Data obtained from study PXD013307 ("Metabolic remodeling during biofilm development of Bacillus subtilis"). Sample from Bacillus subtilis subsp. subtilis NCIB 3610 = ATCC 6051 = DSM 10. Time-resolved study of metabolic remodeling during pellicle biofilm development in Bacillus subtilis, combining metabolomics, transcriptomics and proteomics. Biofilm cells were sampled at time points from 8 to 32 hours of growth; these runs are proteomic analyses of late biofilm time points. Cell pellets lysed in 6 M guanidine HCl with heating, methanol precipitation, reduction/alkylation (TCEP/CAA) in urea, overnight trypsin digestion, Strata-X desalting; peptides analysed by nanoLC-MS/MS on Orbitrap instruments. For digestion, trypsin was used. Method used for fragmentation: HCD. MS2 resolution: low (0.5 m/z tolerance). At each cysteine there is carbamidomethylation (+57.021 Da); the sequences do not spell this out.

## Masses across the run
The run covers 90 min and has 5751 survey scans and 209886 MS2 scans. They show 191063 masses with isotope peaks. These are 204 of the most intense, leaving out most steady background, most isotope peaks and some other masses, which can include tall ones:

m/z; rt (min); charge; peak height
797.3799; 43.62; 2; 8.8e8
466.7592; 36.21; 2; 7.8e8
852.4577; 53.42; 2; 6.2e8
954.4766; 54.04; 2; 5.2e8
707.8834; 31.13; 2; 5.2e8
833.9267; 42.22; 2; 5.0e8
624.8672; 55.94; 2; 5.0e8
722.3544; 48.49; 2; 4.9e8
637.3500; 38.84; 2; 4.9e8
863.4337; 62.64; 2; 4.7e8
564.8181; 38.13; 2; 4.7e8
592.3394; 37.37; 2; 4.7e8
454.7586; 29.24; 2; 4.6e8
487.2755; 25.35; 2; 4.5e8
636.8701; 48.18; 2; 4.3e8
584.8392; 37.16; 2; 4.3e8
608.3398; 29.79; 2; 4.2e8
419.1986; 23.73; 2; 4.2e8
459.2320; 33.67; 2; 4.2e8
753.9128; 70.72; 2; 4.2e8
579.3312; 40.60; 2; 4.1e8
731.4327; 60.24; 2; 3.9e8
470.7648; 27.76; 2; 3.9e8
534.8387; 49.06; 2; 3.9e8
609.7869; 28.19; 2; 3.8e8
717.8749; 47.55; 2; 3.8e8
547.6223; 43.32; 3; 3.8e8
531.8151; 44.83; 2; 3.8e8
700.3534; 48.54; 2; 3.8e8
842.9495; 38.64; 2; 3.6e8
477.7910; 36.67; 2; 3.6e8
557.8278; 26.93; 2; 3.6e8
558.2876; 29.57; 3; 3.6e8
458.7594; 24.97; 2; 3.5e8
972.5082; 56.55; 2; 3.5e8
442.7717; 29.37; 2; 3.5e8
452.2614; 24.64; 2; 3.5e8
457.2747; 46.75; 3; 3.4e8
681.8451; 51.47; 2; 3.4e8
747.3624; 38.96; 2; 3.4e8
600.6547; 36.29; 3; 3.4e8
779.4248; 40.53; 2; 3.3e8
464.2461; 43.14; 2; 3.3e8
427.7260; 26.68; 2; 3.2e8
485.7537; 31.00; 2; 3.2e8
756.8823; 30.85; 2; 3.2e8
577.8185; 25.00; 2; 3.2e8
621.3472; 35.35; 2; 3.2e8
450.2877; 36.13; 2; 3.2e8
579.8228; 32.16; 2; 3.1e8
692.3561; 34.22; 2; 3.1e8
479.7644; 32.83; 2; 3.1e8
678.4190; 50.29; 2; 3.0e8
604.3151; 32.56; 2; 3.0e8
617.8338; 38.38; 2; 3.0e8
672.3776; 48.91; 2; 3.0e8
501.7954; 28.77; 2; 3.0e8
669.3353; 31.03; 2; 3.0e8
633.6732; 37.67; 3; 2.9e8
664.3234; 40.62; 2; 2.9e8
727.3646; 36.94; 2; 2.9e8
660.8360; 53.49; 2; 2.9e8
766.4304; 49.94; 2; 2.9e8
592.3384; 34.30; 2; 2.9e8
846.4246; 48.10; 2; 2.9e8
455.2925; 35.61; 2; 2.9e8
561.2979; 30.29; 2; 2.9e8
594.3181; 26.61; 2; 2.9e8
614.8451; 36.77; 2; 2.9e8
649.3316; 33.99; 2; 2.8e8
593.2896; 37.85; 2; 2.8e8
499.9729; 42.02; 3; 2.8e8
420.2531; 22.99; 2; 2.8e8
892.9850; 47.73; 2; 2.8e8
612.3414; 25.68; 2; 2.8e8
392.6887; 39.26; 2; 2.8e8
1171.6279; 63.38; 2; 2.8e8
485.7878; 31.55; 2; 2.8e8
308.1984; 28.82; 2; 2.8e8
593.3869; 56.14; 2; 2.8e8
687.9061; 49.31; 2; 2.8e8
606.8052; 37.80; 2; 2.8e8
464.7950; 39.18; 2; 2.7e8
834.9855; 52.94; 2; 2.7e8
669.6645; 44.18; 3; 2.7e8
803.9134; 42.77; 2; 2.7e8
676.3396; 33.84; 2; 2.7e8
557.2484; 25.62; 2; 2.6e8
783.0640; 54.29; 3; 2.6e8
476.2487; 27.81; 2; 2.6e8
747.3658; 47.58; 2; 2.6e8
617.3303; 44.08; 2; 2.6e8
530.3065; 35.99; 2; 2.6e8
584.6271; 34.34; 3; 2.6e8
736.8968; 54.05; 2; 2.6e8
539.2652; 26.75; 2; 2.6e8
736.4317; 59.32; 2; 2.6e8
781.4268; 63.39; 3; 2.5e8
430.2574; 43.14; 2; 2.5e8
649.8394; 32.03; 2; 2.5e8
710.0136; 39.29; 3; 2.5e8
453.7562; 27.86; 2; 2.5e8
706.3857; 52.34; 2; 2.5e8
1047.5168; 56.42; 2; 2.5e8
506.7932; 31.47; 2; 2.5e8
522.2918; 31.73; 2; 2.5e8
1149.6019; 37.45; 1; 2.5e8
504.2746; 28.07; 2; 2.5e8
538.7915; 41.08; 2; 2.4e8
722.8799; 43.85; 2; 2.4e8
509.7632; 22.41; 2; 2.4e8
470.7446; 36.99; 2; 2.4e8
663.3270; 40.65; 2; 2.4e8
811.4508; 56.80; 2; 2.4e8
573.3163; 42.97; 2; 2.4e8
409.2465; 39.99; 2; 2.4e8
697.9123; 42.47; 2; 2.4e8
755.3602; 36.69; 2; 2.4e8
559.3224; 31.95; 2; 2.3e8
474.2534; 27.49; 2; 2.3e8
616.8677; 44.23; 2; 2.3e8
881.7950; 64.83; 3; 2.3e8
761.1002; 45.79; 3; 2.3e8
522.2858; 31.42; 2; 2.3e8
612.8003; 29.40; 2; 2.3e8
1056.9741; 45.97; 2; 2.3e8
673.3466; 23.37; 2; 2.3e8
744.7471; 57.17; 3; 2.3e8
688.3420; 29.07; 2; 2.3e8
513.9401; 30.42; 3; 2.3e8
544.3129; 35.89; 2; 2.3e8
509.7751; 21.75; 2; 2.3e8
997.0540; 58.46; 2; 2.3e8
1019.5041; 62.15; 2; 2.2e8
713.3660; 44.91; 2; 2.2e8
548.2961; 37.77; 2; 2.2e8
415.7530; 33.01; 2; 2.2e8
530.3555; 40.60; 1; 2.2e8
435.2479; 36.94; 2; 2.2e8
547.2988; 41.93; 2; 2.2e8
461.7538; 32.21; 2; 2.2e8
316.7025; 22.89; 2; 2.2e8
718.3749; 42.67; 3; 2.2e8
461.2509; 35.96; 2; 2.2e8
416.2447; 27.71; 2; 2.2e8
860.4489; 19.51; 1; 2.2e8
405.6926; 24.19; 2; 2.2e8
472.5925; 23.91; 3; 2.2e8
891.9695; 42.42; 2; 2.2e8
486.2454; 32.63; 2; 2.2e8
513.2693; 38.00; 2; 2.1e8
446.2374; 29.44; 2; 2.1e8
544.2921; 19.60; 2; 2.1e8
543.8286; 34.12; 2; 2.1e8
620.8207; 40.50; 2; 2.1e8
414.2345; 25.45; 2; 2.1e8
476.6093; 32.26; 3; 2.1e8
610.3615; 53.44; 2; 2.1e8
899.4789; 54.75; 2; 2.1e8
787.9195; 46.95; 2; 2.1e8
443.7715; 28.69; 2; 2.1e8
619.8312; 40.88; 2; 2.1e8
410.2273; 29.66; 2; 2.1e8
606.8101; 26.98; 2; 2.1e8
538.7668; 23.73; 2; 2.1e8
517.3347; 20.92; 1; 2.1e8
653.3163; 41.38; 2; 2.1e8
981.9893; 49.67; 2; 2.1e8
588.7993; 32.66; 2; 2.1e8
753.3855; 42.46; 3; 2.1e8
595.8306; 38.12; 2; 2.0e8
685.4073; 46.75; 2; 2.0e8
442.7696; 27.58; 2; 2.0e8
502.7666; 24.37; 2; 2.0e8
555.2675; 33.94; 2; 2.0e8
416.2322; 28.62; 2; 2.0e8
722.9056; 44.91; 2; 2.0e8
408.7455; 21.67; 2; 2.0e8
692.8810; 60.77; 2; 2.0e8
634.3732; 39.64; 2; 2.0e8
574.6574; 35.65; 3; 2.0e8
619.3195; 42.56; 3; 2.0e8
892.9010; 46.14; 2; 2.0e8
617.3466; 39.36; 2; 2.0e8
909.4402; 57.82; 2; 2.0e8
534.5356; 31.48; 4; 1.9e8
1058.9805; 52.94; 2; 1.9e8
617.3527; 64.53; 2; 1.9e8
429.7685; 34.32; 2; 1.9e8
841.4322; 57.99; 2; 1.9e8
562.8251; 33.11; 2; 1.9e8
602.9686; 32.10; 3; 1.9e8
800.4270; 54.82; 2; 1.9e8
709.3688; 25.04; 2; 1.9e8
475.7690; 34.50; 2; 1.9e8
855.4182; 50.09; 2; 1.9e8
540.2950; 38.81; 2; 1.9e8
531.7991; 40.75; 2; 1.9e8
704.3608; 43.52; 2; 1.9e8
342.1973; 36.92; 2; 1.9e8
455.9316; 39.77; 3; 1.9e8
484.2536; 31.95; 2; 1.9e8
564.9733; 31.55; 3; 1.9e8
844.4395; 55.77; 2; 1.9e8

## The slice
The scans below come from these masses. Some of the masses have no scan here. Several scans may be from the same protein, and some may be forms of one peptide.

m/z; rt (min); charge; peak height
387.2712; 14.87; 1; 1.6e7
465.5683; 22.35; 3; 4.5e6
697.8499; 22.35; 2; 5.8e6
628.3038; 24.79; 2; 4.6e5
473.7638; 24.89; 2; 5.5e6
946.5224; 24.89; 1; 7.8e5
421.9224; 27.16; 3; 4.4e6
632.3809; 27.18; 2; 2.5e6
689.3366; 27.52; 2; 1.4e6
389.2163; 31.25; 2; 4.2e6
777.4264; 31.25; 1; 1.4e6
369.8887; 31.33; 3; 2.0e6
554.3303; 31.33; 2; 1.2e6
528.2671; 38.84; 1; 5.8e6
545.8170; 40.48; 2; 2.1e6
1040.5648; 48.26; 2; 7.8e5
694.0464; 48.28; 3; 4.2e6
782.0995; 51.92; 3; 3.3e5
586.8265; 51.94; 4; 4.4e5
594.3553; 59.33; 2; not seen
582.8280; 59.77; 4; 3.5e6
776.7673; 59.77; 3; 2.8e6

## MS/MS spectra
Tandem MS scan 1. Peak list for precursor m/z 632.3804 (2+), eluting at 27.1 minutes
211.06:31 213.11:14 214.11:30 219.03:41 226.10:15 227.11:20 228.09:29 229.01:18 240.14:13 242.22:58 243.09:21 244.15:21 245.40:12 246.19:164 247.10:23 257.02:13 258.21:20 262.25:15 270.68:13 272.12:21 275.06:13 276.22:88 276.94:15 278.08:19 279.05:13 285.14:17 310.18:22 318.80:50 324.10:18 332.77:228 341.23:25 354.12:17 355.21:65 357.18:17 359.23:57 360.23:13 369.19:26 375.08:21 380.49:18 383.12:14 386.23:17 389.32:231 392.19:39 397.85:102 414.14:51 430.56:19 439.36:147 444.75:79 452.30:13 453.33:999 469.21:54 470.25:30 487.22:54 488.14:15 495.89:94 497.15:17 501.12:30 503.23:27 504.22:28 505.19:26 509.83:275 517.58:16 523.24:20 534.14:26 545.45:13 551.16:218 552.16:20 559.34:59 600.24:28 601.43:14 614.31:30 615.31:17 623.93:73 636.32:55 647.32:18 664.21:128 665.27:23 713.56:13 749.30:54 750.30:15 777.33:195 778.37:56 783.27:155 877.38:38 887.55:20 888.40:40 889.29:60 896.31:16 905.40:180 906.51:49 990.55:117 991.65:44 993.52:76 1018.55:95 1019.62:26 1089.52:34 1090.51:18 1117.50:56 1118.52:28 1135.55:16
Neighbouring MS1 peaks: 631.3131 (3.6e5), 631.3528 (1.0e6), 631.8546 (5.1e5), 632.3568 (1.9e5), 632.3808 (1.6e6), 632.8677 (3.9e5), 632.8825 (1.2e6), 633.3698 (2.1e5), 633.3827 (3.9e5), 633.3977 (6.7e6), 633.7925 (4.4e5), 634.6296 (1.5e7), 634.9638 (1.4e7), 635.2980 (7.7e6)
Sequence: RQEHILQIVK (prob. 0.99)
Peak annotations: 228.09 = y2-18; 246.19 = y2; 332.77 = b5^2+; 341.23 = y3-18; 359.23 = y3; 360.23 = y3 isotope; 389.32 = b6^2+; 414.14 = b3; 453.33 = b7^2+; 469.21 = y4-18; 487.22 = y4; 488.14 = y4 isotope; 509.83 = b8^2+; 534.14 = b4-17; 551.16 = b4; 552.16 = b4 isotope; 600.24 = y5; 601.43 = y5 isotope; 636.32 = a5; 664.21 = b5; 665.27 = b5 isotope; 777.33 = b6; 778.37 = b6 isotope; 888.40 = b7-17; 905.40 = b7; 906.51 = b7 isotope; 990.55 = a8; 1018.55 = b8; 1019.62 = b8 isotope; 1117.50 = b9; 1118.52 = b9 isotope

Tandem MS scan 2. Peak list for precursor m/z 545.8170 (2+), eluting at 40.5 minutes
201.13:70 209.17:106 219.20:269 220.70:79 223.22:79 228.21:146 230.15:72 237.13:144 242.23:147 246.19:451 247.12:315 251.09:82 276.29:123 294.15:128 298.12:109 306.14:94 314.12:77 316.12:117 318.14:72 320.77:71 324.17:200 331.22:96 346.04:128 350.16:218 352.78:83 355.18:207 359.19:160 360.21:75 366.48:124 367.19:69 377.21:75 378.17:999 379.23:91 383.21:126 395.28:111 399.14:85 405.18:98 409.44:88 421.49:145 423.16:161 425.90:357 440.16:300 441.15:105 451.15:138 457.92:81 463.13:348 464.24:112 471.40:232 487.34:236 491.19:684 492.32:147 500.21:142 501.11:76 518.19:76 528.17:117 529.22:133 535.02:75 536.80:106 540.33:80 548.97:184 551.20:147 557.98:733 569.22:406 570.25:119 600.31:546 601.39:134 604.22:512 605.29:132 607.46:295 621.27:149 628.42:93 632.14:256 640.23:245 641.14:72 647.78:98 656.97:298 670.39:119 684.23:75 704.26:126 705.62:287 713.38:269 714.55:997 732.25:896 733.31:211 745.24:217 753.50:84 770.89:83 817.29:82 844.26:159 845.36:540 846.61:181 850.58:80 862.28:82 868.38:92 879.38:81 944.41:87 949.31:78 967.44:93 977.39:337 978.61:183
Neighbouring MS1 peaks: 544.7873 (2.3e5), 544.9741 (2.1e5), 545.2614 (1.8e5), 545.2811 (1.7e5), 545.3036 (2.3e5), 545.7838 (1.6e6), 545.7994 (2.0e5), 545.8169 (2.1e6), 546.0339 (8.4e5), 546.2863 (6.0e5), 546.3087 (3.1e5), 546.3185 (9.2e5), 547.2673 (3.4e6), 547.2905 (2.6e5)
Against scan 1, the neutral mass is about 173.13 Da lighter. The peaks in common include scan 1's y2, y3, y4 and y5. Shifted by that mass: that scan's b4 to 378.17 (b3 here), b5 to 491.19 (b4 here), b6 to 604.22 (b5 here), b7 to 732.25 (b6 here), b8 to 845.36 (b7 here).
Sequence: (-17.03)-QEHILQIVK (prob. 0.99)
Peak annotations: 246.19 = y2; 350.16 = a3; 359.19 = y3; 378.17 = b3; 379.23 = b3 isotope; 425.90 = y7^2+; 487.34 = y4; 491.19 = b4; 492.32 = b4 isotope; 536.80 = p-18^2+; 600.31 = y5; 601.39 = y5 isotope; 604.22 = b5; 605.29 = b5 isotope; 713.38 = y6; 732.25 = b6; 733.31 = b6 isotope; 845.36 = b7; 850.58 = y7; 944.41 = b8

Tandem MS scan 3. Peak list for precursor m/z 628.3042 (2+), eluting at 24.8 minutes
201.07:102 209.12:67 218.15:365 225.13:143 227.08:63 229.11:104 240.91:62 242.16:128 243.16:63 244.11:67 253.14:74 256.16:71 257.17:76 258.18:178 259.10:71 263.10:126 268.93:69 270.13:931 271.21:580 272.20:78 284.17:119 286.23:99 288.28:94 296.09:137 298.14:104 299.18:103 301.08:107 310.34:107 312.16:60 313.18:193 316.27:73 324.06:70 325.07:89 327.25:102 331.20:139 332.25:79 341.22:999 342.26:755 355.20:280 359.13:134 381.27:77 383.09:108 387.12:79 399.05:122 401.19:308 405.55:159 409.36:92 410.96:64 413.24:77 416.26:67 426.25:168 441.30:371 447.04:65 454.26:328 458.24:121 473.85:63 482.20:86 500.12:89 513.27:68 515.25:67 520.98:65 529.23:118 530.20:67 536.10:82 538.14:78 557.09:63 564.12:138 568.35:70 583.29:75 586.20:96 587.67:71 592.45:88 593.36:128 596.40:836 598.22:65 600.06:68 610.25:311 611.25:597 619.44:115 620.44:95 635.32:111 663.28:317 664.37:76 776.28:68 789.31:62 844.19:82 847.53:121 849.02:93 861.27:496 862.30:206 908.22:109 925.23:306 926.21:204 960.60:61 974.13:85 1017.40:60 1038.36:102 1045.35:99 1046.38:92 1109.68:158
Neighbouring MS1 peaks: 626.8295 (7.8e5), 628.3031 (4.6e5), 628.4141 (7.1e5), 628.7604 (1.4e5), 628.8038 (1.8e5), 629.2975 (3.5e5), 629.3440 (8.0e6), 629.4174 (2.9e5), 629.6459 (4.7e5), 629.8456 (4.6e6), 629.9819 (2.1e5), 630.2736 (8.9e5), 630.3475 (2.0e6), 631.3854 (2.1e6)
Sequence: REDYVM(+15.99)DIAK (prob. 0.99)
Peak annotations: 201.07 = y2-17; 218.15 = y2; 258.18 = a2; 286.23 = b2; 313.18 = y3-18; 331.20 = y3; 383.09 = b3-18; 401.19 = b3; 564.12 = b4; 593.36 = y5; 619.44 = p-18^2+; 635.32 = a5; 663.28 = b5; 664.37 = b5 isotope; 925.23 = b7; 926.21 = b7 isotope; 1038.36 = b8

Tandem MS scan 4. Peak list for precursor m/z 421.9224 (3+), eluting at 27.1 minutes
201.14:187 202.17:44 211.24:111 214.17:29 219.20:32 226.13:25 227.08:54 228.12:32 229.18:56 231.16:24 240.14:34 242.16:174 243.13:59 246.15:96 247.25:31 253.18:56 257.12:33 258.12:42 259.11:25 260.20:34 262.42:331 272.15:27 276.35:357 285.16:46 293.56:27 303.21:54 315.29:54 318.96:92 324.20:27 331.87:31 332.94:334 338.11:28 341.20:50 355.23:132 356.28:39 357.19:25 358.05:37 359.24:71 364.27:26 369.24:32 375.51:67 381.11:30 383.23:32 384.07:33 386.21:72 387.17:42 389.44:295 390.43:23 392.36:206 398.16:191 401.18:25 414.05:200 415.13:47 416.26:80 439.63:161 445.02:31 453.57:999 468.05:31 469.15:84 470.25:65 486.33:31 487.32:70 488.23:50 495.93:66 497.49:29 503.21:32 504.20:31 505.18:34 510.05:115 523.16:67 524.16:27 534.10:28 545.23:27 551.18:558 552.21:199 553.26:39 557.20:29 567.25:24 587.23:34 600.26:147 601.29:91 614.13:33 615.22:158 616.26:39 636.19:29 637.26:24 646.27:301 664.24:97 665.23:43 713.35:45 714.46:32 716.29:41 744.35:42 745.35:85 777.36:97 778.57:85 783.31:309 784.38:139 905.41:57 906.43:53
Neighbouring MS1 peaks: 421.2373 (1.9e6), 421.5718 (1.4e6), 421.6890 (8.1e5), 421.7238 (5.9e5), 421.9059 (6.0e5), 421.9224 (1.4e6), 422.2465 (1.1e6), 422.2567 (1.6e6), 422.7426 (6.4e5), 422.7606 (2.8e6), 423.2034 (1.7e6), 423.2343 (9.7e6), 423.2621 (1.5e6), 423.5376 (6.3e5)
Same neutral mass as scan 1, at another charge and at about the same time. The peaks in common include that scan's b6^2+, b7, b7^2+, b8^2+, y2, y3, y4 and y5.
Sequence: RQEHILQIVK (prob. 0.99)
Peak annotations: 246.15 = y2; 257.12 = a2; 276.35 = b4^2+; 285.16 = b2; 332.94 = b5^2+; 359.24 = y3; 389.44 = b6^2+; 414.05 = b3; 415.13 = b3 isotope; 453.57 = b7^2+; 469.15 = y4-18; 487.32 = y4; 510.05 = b8^2+; 551.18 = b4; 552.21 = b4 isotope; 600.26 = y5; 646.27 = b5-18; 664.24 = b5; 665.23 = b5 isotope; 713.35 = y6; 777.36 = b6; 905.41 = b7

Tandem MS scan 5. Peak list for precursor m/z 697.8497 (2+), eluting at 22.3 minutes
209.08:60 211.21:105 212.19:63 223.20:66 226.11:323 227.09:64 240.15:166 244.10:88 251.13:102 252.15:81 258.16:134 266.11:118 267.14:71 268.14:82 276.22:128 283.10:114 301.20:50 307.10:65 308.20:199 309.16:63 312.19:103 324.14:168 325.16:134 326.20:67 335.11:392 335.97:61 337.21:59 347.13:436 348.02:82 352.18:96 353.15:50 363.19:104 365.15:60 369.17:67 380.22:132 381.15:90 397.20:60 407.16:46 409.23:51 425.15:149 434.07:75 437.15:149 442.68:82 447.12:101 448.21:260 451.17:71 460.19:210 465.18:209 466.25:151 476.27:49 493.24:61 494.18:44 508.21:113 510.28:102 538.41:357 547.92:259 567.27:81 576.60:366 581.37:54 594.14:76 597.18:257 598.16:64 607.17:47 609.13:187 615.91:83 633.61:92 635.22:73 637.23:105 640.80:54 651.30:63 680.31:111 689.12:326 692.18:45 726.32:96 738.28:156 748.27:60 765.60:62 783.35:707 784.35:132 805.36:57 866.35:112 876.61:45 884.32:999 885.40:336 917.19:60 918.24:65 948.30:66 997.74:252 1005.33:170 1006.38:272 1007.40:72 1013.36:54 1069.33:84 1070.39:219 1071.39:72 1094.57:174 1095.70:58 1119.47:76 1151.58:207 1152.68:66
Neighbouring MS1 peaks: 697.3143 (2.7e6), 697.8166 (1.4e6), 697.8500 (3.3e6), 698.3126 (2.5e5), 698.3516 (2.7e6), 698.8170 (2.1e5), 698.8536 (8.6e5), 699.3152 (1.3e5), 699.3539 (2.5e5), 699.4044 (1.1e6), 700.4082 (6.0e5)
Sequence: ENGPITGEHIAEK (prob. 0.99)
Peak annotations: 226.11 = b2-18; 244.10 = b2; 276.22 = y2; 283.10 = b3-18; 301.20 = b3; 347.13 = y3; 442.68 = y8^2+; 460.19 = y4; 493.24 = b5-18; 547.92 = y10^2+; 576.60 = y11^2+; 594.14 = b6-18; 597.18 = y5; 598.16 = y5 isotope; 651.30 = b7-18; 689.12 = p-18^2+; 726.32 = y6; 783.35 = y7; 784.35 = y7 isotope; 866.35 = y8-18; 884.32 = y8; 885.40 = y8 isotope; 1094.57 = y10; 1095.70 = y10 isotope; 1119.47 = b11; 1151.58 = y11; 1152.68 = y11 isotope

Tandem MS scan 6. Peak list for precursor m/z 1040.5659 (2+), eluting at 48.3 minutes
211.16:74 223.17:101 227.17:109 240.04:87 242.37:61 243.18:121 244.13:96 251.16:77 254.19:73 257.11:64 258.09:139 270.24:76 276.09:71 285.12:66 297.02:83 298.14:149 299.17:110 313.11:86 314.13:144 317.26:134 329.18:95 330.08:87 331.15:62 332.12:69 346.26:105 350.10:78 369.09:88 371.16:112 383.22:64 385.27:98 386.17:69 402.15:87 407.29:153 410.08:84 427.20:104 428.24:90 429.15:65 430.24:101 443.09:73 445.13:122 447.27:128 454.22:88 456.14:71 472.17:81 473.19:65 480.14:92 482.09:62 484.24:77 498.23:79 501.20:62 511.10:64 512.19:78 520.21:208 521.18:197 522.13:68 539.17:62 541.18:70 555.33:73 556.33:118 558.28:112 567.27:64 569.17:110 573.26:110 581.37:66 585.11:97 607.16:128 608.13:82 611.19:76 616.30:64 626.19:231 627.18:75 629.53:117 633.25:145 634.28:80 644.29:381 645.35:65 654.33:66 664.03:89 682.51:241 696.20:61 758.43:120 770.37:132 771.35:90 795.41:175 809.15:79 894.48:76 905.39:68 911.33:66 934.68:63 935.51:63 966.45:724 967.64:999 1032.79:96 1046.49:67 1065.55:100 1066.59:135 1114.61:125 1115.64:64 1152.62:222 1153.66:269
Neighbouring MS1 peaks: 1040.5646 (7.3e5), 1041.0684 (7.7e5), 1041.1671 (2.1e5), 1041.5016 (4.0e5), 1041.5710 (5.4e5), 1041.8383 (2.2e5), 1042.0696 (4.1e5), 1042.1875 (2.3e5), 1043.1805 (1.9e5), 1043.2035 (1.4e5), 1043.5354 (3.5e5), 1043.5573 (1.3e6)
Sequence: ASIGQQELTSVPVHIIMTR (prob. 0.99)
Peak annotations: 254.19 = b3-18; 258.09 = y2-18; 276.09 = y2; 329.18 = b4; 407.29 = y3; 520.21 = y4; 567.27 = b6-18; 585.11 = b6; 616.30 = y5-17; 633.25 = y5; 634.28 = y5 isotope; 696.20 = b7-18; 770.37 = y6; 911.33 = b9-17; 966.45 = y8; 1065.55 = y9; 1114.61 = b11; 1115.64 = b11 isotope; 1152.62 = y10

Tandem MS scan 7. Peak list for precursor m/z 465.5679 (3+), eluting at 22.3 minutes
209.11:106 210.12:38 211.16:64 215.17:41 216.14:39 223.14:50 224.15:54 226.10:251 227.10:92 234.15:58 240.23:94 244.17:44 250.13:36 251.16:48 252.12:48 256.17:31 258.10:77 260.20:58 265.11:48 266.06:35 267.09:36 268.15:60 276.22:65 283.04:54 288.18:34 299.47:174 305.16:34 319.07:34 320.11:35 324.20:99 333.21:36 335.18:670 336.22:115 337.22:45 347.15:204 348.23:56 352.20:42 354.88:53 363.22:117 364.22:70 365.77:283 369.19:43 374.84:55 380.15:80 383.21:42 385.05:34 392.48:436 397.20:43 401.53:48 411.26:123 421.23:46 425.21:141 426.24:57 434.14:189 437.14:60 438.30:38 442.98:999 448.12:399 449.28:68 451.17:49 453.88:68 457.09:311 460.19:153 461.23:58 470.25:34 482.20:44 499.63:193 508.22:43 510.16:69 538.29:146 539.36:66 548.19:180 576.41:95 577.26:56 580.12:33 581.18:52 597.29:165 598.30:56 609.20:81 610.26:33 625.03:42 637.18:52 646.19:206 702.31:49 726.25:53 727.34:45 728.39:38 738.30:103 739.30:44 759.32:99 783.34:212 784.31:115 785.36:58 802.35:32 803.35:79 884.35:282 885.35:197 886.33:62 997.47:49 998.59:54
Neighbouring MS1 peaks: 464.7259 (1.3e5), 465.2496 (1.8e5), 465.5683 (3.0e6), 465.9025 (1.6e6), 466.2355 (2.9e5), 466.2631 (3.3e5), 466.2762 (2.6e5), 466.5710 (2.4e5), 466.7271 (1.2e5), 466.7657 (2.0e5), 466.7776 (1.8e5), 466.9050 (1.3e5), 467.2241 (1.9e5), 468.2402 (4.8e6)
Same neutral mass as scan 5, in a different charge state and at about the same time. Recurring here: scan 5's y4, y5, y6, y7, y8, y8^2+, y10^2+ and y11^2+.
Sequence: ENGPITGEHIAEK (prob. 0.99)
Peak annotations: 226.10 = b2-18; 258.10 = y2-18; 283.04 = b3-18; 335.18 = b7^2+; 347.15 = y3; 365.77 = y10^3+; 380.15 = b4-18; 392.48 = y7^2+; 442.98 = y8^2+; 460.19 = y4; 461.23 = y4 isotope; 499.63 = y9^2+; 548.19 = y10^2+; 576.41 = y11^2+; 597.29 = y5; 598.30 = y5 isotope; 726.25 = y6; 783.34 = y7; 784.31 = y7 isotope; 884.35 = y8; 885.35 = y8 isotope; 997.47 = y9

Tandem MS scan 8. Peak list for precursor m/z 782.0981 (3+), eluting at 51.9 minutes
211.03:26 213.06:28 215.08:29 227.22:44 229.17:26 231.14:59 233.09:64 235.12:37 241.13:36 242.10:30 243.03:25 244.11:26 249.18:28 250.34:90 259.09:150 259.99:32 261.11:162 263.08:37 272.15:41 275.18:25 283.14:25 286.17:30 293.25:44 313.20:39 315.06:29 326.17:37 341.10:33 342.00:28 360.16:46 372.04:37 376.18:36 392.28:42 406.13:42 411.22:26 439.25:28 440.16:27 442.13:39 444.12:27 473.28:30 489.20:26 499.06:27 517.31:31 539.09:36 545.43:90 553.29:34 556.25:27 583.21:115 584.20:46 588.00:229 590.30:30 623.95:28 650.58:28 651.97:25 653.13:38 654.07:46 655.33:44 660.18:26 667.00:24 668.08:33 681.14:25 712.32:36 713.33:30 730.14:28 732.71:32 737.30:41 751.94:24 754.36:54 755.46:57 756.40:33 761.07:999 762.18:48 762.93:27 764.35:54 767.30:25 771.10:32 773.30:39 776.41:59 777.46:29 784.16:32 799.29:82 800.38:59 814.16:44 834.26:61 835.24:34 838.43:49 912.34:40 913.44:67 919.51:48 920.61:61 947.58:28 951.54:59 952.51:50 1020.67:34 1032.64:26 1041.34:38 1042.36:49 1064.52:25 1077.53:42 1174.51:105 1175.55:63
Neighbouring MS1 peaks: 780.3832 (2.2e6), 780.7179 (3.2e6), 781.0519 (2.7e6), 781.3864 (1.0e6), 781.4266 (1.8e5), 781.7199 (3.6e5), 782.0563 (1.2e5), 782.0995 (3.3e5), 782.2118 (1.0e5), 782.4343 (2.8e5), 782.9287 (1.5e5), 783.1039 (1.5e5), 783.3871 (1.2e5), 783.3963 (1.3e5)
Sequence: ATLRPDLAILTM(+15.99)SGFLEARPR (prob. 0.99)
Peak annotations: 250.34 = y4^2+; 261.11 = b5-18^2+; 272.15 = y2; 286.17 = b3; 583.21 = b11^2+; 838.43 = b8; 951.54 = b9; 1032.64 = y9

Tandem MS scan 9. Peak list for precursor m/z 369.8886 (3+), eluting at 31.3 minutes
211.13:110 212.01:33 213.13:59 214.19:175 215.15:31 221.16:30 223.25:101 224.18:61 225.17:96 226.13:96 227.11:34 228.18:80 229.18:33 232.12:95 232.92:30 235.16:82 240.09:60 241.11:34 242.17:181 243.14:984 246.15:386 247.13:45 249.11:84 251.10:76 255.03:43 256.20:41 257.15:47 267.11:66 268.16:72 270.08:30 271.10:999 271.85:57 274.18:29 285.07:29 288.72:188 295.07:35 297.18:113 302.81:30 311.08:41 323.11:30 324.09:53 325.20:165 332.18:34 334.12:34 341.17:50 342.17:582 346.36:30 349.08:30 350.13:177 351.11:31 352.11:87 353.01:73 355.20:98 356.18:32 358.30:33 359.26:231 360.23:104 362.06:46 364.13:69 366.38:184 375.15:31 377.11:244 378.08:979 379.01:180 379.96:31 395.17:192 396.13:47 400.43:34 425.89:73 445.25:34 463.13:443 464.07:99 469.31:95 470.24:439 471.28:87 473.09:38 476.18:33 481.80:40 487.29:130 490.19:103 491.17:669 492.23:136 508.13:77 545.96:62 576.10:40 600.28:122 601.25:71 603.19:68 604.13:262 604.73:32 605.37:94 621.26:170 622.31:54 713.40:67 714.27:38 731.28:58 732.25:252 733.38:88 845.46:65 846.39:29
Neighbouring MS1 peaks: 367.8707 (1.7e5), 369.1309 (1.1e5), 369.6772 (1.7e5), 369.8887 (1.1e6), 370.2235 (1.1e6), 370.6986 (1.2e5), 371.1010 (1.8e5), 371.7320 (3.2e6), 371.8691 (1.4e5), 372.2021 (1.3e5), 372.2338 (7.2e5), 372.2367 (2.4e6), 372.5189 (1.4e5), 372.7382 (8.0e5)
Relative to scan 2, the neutral mass is about 17.02 Da heavier. The peaks in common include that scan's y2, y3, y4, y5 and y6. Shifted by that mass: scan 2's b3 to 395.17, b4 to 508.13, b5 to 621.26.
Sequence: QEHILQIVK (prob. 0.99)
Peak annotations: 228.18 = y2-18; 240.09 = b2-18; 246.15 = y2; 342.17 = y3-17; 359.26 = y3; 377.11 = b3-18; 378.08 = b3-17; 379.01 = b3-17 isotope; 395.17 = b3; 396.13 = b3 isotope; 487.29 = y4; 490.19 = y8^2+ or b4-18; 508.13 = b4; 600.28 = y5; 621.26 = b5; 622.31 = b5 isotope; 713.40 = y6; 714.27 = y6 isotope

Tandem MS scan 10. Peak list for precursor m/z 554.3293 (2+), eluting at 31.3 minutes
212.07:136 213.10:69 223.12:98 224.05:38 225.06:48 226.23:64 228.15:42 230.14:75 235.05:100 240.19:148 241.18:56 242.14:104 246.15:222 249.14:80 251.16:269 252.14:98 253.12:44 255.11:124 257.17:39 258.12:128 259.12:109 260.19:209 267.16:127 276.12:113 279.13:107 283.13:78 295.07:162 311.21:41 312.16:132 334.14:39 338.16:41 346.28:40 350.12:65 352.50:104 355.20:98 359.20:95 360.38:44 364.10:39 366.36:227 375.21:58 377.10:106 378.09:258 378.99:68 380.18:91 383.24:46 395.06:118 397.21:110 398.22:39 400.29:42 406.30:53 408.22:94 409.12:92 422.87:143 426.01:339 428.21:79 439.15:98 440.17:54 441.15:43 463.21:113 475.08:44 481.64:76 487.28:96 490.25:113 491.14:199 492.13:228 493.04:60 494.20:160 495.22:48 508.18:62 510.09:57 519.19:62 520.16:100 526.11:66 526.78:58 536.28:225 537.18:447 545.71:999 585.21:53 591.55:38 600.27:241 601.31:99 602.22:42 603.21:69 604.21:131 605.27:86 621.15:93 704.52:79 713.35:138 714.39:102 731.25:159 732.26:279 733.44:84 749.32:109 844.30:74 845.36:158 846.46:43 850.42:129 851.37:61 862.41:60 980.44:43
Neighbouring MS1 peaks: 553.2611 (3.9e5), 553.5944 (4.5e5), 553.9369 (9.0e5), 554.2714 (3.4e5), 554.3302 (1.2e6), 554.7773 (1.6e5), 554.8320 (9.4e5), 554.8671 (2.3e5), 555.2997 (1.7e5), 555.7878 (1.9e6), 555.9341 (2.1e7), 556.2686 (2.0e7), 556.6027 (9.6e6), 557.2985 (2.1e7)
The same neutral mass as scan 9, in a different charge state and at about the same time. The peaks in common include that scan's b3, b4, b5, y2, y3, y4, y5 and y6.
Sequence: QEHILQIVK (prob. 0.99)
Peak annotations: 228.15 = y2-18; 246.15 = y2; 258.12 = b2; 359.20 = y3; 377.10 = b3-18; 378.09 = b3-17; 378.99 = b3-17 isotope; 395.06 = b3; 426.01 = y7^2+; 487.28 = y4; 490.25 = y8^2+ or b4-18; 491.14 = b4-17; 508.18 = b4; 545.71 = p-18^2+; 600.27 = y5; 601.31 = y5 isotope; 603.21 = b5-18; 604.21 = b5-17; 621.15 = b5; 713.35 = y6; 731.25 = b6-18; 732.26 = b6-17; 733.44 = b6-17 isotope; 749.32 = b6; 844.30 = b7-18; 845.36 = b7-17; 846.46 = b7-17 isotope; 850.42 = y7; 851.37 = y7 isotope; 862.41 = b7

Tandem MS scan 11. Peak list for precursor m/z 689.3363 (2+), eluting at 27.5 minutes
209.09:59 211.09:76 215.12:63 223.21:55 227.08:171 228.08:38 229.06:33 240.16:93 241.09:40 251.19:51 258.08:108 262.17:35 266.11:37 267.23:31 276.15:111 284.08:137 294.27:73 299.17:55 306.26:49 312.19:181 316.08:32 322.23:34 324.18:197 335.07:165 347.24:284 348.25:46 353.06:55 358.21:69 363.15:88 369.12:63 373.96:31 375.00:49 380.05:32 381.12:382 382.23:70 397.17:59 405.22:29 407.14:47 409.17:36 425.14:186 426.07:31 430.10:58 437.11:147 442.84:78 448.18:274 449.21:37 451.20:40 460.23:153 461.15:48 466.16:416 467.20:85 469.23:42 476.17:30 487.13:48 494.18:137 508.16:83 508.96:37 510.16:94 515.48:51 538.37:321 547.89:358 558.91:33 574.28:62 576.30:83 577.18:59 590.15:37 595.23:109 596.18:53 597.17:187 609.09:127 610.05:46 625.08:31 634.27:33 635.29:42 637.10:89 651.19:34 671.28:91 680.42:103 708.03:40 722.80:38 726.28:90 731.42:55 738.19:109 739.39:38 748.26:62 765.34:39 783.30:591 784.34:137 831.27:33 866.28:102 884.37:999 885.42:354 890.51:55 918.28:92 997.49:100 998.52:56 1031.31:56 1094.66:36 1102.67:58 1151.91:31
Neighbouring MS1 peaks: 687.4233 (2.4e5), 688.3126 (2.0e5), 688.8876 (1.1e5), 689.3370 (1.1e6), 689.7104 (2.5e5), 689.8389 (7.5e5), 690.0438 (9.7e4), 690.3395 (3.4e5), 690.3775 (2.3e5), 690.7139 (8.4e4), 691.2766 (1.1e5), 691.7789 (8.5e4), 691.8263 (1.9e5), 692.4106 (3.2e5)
Relative to scan 7, the neutral mass is about 17.02 Da lighter. The peaks in common include scan 7's y4, y5, y6, y7, y8, y9, y10^2+ and y11^2+.
Sequence: EN(-17.03)GPITGEHIAEK (prob. 0.75); or something unlisted (prob. 0.25)
Peak annotations: 209.09 = b2-18; 227.08 = b2; 258.08 = y2-18; 266.11 = b3-18; 276.15 = y2; 284.08 = b3; 347.24 = y3; 353.06 = a4; 363.15 = b4-18; 381.12 = b4; 382.23 = b4 isotope; 460.23 = y4; 461.15 = y4 isotope; 466.16 = a5; 476.17 = b5-18; 494.18 = b5; 547.89 = y10^2+; 576.30 = y11^2+; 595.23 = b6; 596.18 = b6 isotope; 597.17 = y5; 634.27 = b7-18; 635.29 = b7-17; 680.42 = p-18^2+; 726.28 = y6; 765.34 = y7-18; 783.30 = y7; 784.34 = y7 isotope; 884.37 = y8; 885.42 = y8 isotope; 918.28 = b9; 997.49 = y9; 998.52 = y9 isotope

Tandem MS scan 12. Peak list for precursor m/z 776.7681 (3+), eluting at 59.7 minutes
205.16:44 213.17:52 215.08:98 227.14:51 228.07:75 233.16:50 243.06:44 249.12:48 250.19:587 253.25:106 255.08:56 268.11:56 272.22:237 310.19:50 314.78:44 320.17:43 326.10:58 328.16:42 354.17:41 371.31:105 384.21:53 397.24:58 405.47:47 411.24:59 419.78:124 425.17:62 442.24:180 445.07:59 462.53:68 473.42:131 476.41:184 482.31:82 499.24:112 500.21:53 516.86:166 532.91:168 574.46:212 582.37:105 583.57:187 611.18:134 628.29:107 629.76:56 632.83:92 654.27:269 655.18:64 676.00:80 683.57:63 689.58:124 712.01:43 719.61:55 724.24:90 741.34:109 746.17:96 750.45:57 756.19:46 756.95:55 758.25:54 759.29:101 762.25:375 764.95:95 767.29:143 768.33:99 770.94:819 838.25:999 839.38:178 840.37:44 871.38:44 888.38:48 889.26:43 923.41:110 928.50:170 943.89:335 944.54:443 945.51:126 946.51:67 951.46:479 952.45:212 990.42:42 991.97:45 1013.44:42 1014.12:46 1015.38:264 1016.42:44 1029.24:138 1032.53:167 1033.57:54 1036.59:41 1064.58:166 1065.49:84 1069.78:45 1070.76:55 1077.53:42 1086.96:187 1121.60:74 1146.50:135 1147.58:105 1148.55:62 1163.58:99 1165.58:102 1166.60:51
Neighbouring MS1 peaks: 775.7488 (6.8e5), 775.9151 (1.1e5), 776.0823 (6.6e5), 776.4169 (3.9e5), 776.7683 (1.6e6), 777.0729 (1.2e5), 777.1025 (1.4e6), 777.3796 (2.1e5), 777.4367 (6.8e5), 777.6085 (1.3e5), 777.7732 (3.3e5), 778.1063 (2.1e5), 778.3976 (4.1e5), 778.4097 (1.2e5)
Compared with scan 8, this peptide measures about 15.99 Da lighter. Recurring here: that scan's b9, b11^2+, y2, y4^2+ and y9.
Sequence: ATLRPDLAILTMSGFLEARPR (prob. 0.99)
Peak annotations: 250.19 = y4^2+; 255.08 = y2-17; 268.11 = b3-18; 272.22 = y2; 371.31 = y6^2+; 384.21 = b7^2+; 419.78 = b8^2+; 425.17 = b4-17; 442.24 = b4; 473.42 = y8^2+; 476.41 = b9^2+; 499.24 = y4; 516.86 = y9^2+; 532.91 = b10^2+; 574.46 = b11-18^2+; 582.37 = y10^2+; 583.57 = b11^2+; 628.29 = y5; 632.83 = y11^2+; 654.27 = b6; 655.18 = b6 isotope; 689.58 = y12^2+; 741.34 = y6; 746.17 = y13^2+; 767.29 = b7; 770.94 = p-18^3+; 838.25 = y15^2+; 871.38 = y7-17; 888.38 = y7; 943.89 = y17^2+; 945.51 = y8; 946.51 = y8 isotope; 951.46 = b9; 952.45 = b9 isotope; 1029.24 = b19^2+; 1032.53 = y9; 1033.57 = y9 isotope; 1064.58 = b10; 1065.49 = b10 isotope; 1077.53 = b20^2+; 1146.50 = y10-17; 1147.58 = y10-17 isotope; 1163.58 = y10; 1165.58 = b11; 1166.60 = b11 isotope

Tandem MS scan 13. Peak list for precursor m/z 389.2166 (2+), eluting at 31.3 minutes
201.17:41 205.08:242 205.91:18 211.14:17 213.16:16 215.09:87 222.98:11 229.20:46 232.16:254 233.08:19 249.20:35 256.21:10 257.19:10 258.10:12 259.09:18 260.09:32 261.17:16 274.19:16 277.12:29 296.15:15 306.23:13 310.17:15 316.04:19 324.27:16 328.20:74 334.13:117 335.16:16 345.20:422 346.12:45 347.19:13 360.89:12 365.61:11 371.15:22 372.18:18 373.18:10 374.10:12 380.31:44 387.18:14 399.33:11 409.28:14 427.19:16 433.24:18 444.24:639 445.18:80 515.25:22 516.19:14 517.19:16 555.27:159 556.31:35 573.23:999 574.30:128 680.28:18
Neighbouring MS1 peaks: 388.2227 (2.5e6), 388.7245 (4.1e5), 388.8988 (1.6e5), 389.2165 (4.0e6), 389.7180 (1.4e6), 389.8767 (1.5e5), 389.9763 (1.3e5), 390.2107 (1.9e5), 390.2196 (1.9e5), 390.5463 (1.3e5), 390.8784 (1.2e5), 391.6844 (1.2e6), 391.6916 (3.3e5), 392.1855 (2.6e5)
Sequence: GFEVIGR (prob. 0.99)
Peak annotations: 205.08 = b2; 215.09 = y2-17; 232.16 = y2; 328.20 = y3-17; 334.13 = b3; 345.20 = y3; 380.31 = p-18^2+; 444.24 = y4; 445.18 = y4 isotope; 555.27 = y5-18; 573.23 = y5; 574.30 = y5 isotope

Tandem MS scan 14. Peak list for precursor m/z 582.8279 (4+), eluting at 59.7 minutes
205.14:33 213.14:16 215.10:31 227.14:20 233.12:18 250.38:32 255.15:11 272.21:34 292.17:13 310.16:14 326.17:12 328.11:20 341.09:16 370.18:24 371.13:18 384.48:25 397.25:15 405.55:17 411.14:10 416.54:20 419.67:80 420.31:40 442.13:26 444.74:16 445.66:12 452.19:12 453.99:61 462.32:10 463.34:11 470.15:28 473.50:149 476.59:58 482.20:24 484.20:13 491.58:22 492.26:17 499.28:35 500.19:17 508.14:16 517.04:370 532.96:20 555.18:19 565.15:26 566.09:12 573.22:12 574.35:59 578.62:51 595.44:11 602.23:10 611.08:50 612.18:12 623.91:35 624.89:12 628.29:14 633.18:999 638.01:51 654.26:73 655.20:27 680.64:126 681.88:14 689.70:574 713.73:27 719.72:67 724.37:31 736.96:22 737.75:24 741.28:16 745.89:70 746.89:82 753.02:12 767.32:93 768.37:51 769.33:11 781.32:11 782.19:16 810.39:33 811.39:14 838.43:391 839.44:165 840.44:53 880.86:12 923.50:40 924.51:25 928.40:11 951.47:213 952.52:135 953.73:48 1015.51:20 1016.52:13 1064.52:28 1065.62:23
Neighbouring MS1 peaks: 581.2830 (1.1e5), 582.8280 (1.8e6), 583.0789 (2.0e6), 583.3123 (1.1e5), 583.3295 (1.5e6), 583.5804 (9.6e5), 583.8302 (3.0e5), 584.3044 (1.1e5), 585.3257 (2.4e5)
The same neutral mass as scan 12, at another charge and at about the same time. Shared peaks include that scan's b10^2+, y2, y4, y8^2+, y9^2+, y11^2+, y12^2+ and y13^2+.
Sequence: ATLRPDLAILTMSGFLEARPR (prob. 0.99)
Peak annotations: 272.21 = y2; 419.67 = b8^2+; 442.13 = b4; 473.50 = y8^2+; 482.20 = y4-17; 499.28 = y4; 517.04 = y9^2+; 532.96 = b10^2+; 633.18 = y11^2+; 654.26 = b6; 655.20 = b6 isotope; 689.70 = y12^2+; 724.37 = y6-17; 745.89 = y13^2+; 767.32 = b7; 768.37 = b7 isotope; 838.43 = b8; 839.44 = b8 isotope; 951.47 = b9; 952.52 = b9 isotope; 1064.52 = b10; 1065.62 = b10 isotope

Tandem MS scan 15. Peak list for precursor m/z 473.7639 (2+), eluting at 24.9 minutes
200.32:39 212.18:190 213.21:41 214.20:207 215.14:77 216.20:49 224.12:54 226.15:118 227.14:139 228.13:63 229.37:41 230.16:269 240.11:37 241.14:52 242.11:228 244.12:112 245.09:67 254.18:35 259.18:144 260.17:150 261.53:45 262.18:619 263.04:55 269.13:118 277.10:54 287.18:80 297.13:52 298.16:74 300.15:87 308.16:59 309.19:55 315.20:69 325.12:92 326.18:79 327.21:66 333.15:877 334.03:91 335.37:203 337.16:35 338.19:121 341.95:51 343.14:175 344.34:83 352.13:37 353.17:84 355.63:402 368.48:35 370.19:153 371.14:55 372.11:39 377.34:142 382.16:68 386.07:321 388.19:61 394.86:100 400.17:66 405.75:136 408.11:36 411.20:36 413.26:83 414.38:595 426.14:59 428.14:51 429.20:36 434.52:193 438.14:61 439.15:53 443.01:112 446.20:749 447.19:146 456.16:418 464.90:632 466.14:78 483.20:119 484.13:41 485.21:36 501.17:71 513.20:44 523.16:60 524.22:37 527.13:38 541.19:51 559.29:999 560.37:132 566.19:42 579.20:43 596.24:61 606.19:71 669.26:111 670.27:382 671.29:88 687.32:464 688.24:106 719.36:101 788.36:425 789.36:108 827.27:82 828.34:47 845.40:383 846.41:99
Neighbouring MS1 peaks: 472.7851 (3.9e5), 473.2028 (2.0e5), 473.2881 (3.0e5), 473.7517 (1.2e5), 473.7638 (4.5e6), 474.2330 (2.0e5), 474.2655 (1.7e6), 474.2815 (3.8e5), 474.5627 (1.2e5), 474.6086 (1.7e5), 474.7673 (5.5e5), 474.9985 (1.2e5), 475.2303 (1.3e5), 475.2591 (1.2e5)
Sequence: TGTQLLADK (prob. 0.99)
Peak annotations: 242.11 = b3-18; 244.12 = y2-18; 260.17 = b3; 262.18 = y2; 333.15 = y3; 370.19 = b4-18; 388.19 = b4; 394.86 = y7^2+; 446.20 = y4; 447.19 = y4 isotope; 464.90 = p-18^2+; 483.20 = b5-18; 501.17 = b5; 559.29 = y5; 560.37 = y5 isotope; 596.24 = b6-18; 687.32 = y6; 688.24 = y6 isotope; 788.36 = y7; 789.36 = y7 isotope; 845.40 = y8; 846.41 = y8 isotope

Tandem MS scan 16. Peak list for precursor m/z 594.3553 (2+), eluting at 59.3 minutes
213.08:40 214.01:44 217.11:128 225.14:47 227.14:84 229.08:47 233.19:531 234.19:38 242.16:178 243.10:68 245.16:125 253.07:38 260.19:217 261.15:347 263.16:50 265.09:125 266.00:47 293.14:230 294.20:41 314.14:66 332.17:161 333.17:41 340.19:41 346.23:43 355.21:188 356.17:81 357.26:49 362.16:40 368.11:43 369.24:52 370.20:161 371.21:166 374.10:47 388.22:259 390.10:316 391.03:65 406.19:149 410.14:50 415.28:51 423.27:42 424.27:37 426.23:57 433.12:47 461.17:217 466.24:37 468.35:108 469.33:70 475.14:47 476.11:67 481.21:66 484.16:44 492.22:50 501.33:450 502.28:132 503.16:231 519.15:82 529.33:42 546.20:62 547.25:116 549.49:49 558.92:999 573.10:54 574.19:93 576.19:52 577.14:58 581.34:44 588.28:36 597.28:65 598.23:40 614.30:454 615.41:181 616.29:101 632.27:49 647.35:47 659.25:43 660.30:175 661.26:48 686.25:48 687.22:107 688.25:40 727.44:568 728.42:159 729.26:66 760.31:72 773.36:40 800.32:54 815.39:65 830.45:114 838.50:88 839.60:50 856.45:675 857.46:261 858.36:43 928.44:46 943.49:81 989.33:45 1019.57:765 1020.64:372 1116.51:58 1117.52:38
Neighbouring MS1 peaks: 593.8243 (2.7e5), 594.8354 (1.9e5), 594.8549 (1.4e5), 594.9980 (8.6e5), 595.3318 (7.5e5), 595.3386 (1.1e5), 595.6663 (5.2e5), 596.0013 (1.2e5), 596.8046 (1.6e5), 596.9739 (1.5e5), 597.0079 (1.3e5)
Relative to scan 15, the neutral mass is about 241.18 Da heavier. Recurring here: that scan's b5. Moved by the same mass: scan 15's y2 to 503.16 (y4 here), y3 to 574.19 (y5 here), y4 to 687.22 (y6 here).
Sequence: TGTQLLADKLK (prob. 0.99)
Peak annotations: 242.16 = b3-18 or y2-18; 260.19 = y2 or b3; 370.20 = b4-18 or y3-18; 371.21 = b4-17 or y3-17; 388.22 = b4 or y3; 484.16 = b5-17; 501.33 = b5; 502.28 = b5 isotope; 503.16 = y4; 574.19 = y5; 597.28 = b6-17; 614.30 = b6; 615.41 = b6 isotope; 687.22 = y6; 688.25 = y6 isotope; 800.32 = b8

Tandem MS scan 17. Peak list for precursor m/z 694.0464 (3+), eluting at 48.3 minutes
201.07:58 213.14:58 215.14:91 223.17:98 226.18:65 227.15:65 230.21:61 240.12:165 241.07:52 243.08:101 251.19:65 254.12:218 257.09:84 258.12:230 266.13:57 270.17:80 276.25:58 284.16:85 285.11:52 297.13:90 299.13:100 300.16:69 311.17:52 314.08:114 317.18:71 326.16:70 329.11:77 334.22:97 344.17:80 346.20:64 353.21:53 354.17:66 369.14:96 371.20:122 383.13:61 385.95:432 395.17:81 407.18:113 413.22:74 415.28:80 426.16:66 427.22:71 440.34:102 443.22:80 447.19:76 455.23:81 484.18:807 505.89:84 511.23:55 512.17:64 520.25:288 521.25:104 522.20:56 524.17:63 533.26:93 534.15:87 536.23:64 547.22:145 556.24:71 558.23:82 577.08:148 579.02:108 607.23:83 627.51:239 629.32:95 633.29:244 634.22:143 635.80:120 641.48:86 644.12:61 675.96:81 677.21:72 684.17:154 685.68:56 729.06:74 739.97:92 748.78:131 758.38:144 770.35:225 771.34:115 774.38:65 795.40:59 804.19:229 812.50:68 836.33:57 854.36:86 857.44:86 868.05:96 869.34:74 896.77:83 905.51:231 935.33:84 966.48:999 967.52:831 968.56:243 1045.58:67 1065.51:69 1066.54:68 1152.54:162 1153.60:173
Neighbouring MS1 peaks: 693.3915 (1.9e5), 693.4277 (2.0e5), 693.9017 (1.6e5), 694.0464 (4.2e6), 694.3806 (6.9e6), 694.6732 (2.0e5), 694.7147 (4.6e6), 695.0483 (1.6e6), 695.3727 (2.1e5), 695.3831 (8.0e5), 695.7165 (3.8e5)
Same neutral mass as scan 6, at another charge and at about the same time. Shared peaks include that scan's b4, y3, y4, y5, y6, y8, y9 and y10.
Sequence: ASIGQQELTSVPVHIIMTR (prob. 0.99)
Peak annotations: 254.12 = b3-18; 258.12 = y2-18; 311.17 = b4-18; 317.18 = y5^2+; 329.11 = b4; 385.95 = y6^2+; 407.18 = y3; 484.18 = y8^2+; 520.25 = y4; 521.25 = y4 isotope; 533.26 = y9^2+; 558.23 = b11^2+; 577.08 = y10^2+; 627.51 = y11^2+; 633.29 = y5; 684.17 = y12^2+; 770.35 = y6; 771.34 = y6 isotope; 812.50 = y14^2+; 869.34 = y7; 966.48 = y8; 1065.51 = y9; 1152.54 = y10

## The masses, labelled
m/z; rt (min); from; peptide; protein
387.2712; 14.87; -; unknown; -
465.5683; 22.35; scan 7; ENGPITGEHIAEK; ccpN
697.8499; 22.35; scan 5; ENGPITGEHIAEK; ccpN
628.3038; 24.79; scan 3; REDYVM(+15.99)DIAK; ccpN
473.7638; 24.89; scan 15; TGTQLLADK; ccpN
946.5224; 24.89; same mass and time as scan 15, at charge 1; TGTQLLADK; ccpN
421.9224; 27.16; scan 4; RQEHILQIVK; ccpN
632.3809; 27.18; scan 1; RQEHILQIVK; ccpN
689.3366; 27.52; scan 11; EN(-17.03)GPITGEHIAEK (uncertain); ccpN, if the peptide is right
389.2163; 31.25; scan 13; GFEVIGR; ccpN
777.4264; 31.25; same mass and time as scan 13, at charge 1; GFEVIGR; ccpN
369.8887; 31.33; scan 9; QEHILQIVK; ccpN
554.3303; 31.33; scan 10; QEHILQIVK; ccpN
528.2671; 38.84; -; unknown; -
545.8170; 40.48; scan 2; (-17.03)-QEHILQIVK; ccpN
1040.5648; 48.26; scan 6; ASIGQQELTSVPVHIIMTR; ccpN
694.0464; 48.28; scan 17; ASIGQQELTSVPVHIIMTR; ccpN
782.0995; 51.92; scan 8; ATLRPDLAILTM(+15.99)SGFLEARPR; ccpN
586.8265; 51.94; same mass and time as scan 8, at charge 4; ATLRPDLAILTM(+15.99)SGFLEARPR; ccpN
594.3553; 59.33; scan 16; TGTQLLADKLK; ccpN
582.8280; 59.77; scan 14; ATLRPDLAILTMSGFLEARPR; ccpN
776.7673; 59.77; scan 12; ATLRPDLAILTMSGFLEARPR; ccpN

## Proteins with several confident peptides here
- Scans 1, 2, 3, 4, 5, 6, 7, 8, 9, 10, 12, 13, 14, 15, 16 and 17: 9 peptides of Transcriptional repressor CcpN (ccpN, O34994). These scans cover residues 9-31, 37-57, 66-76, 132-150, 159-168 and 187-193 of its 212 residues. Scan 11 may belong here too.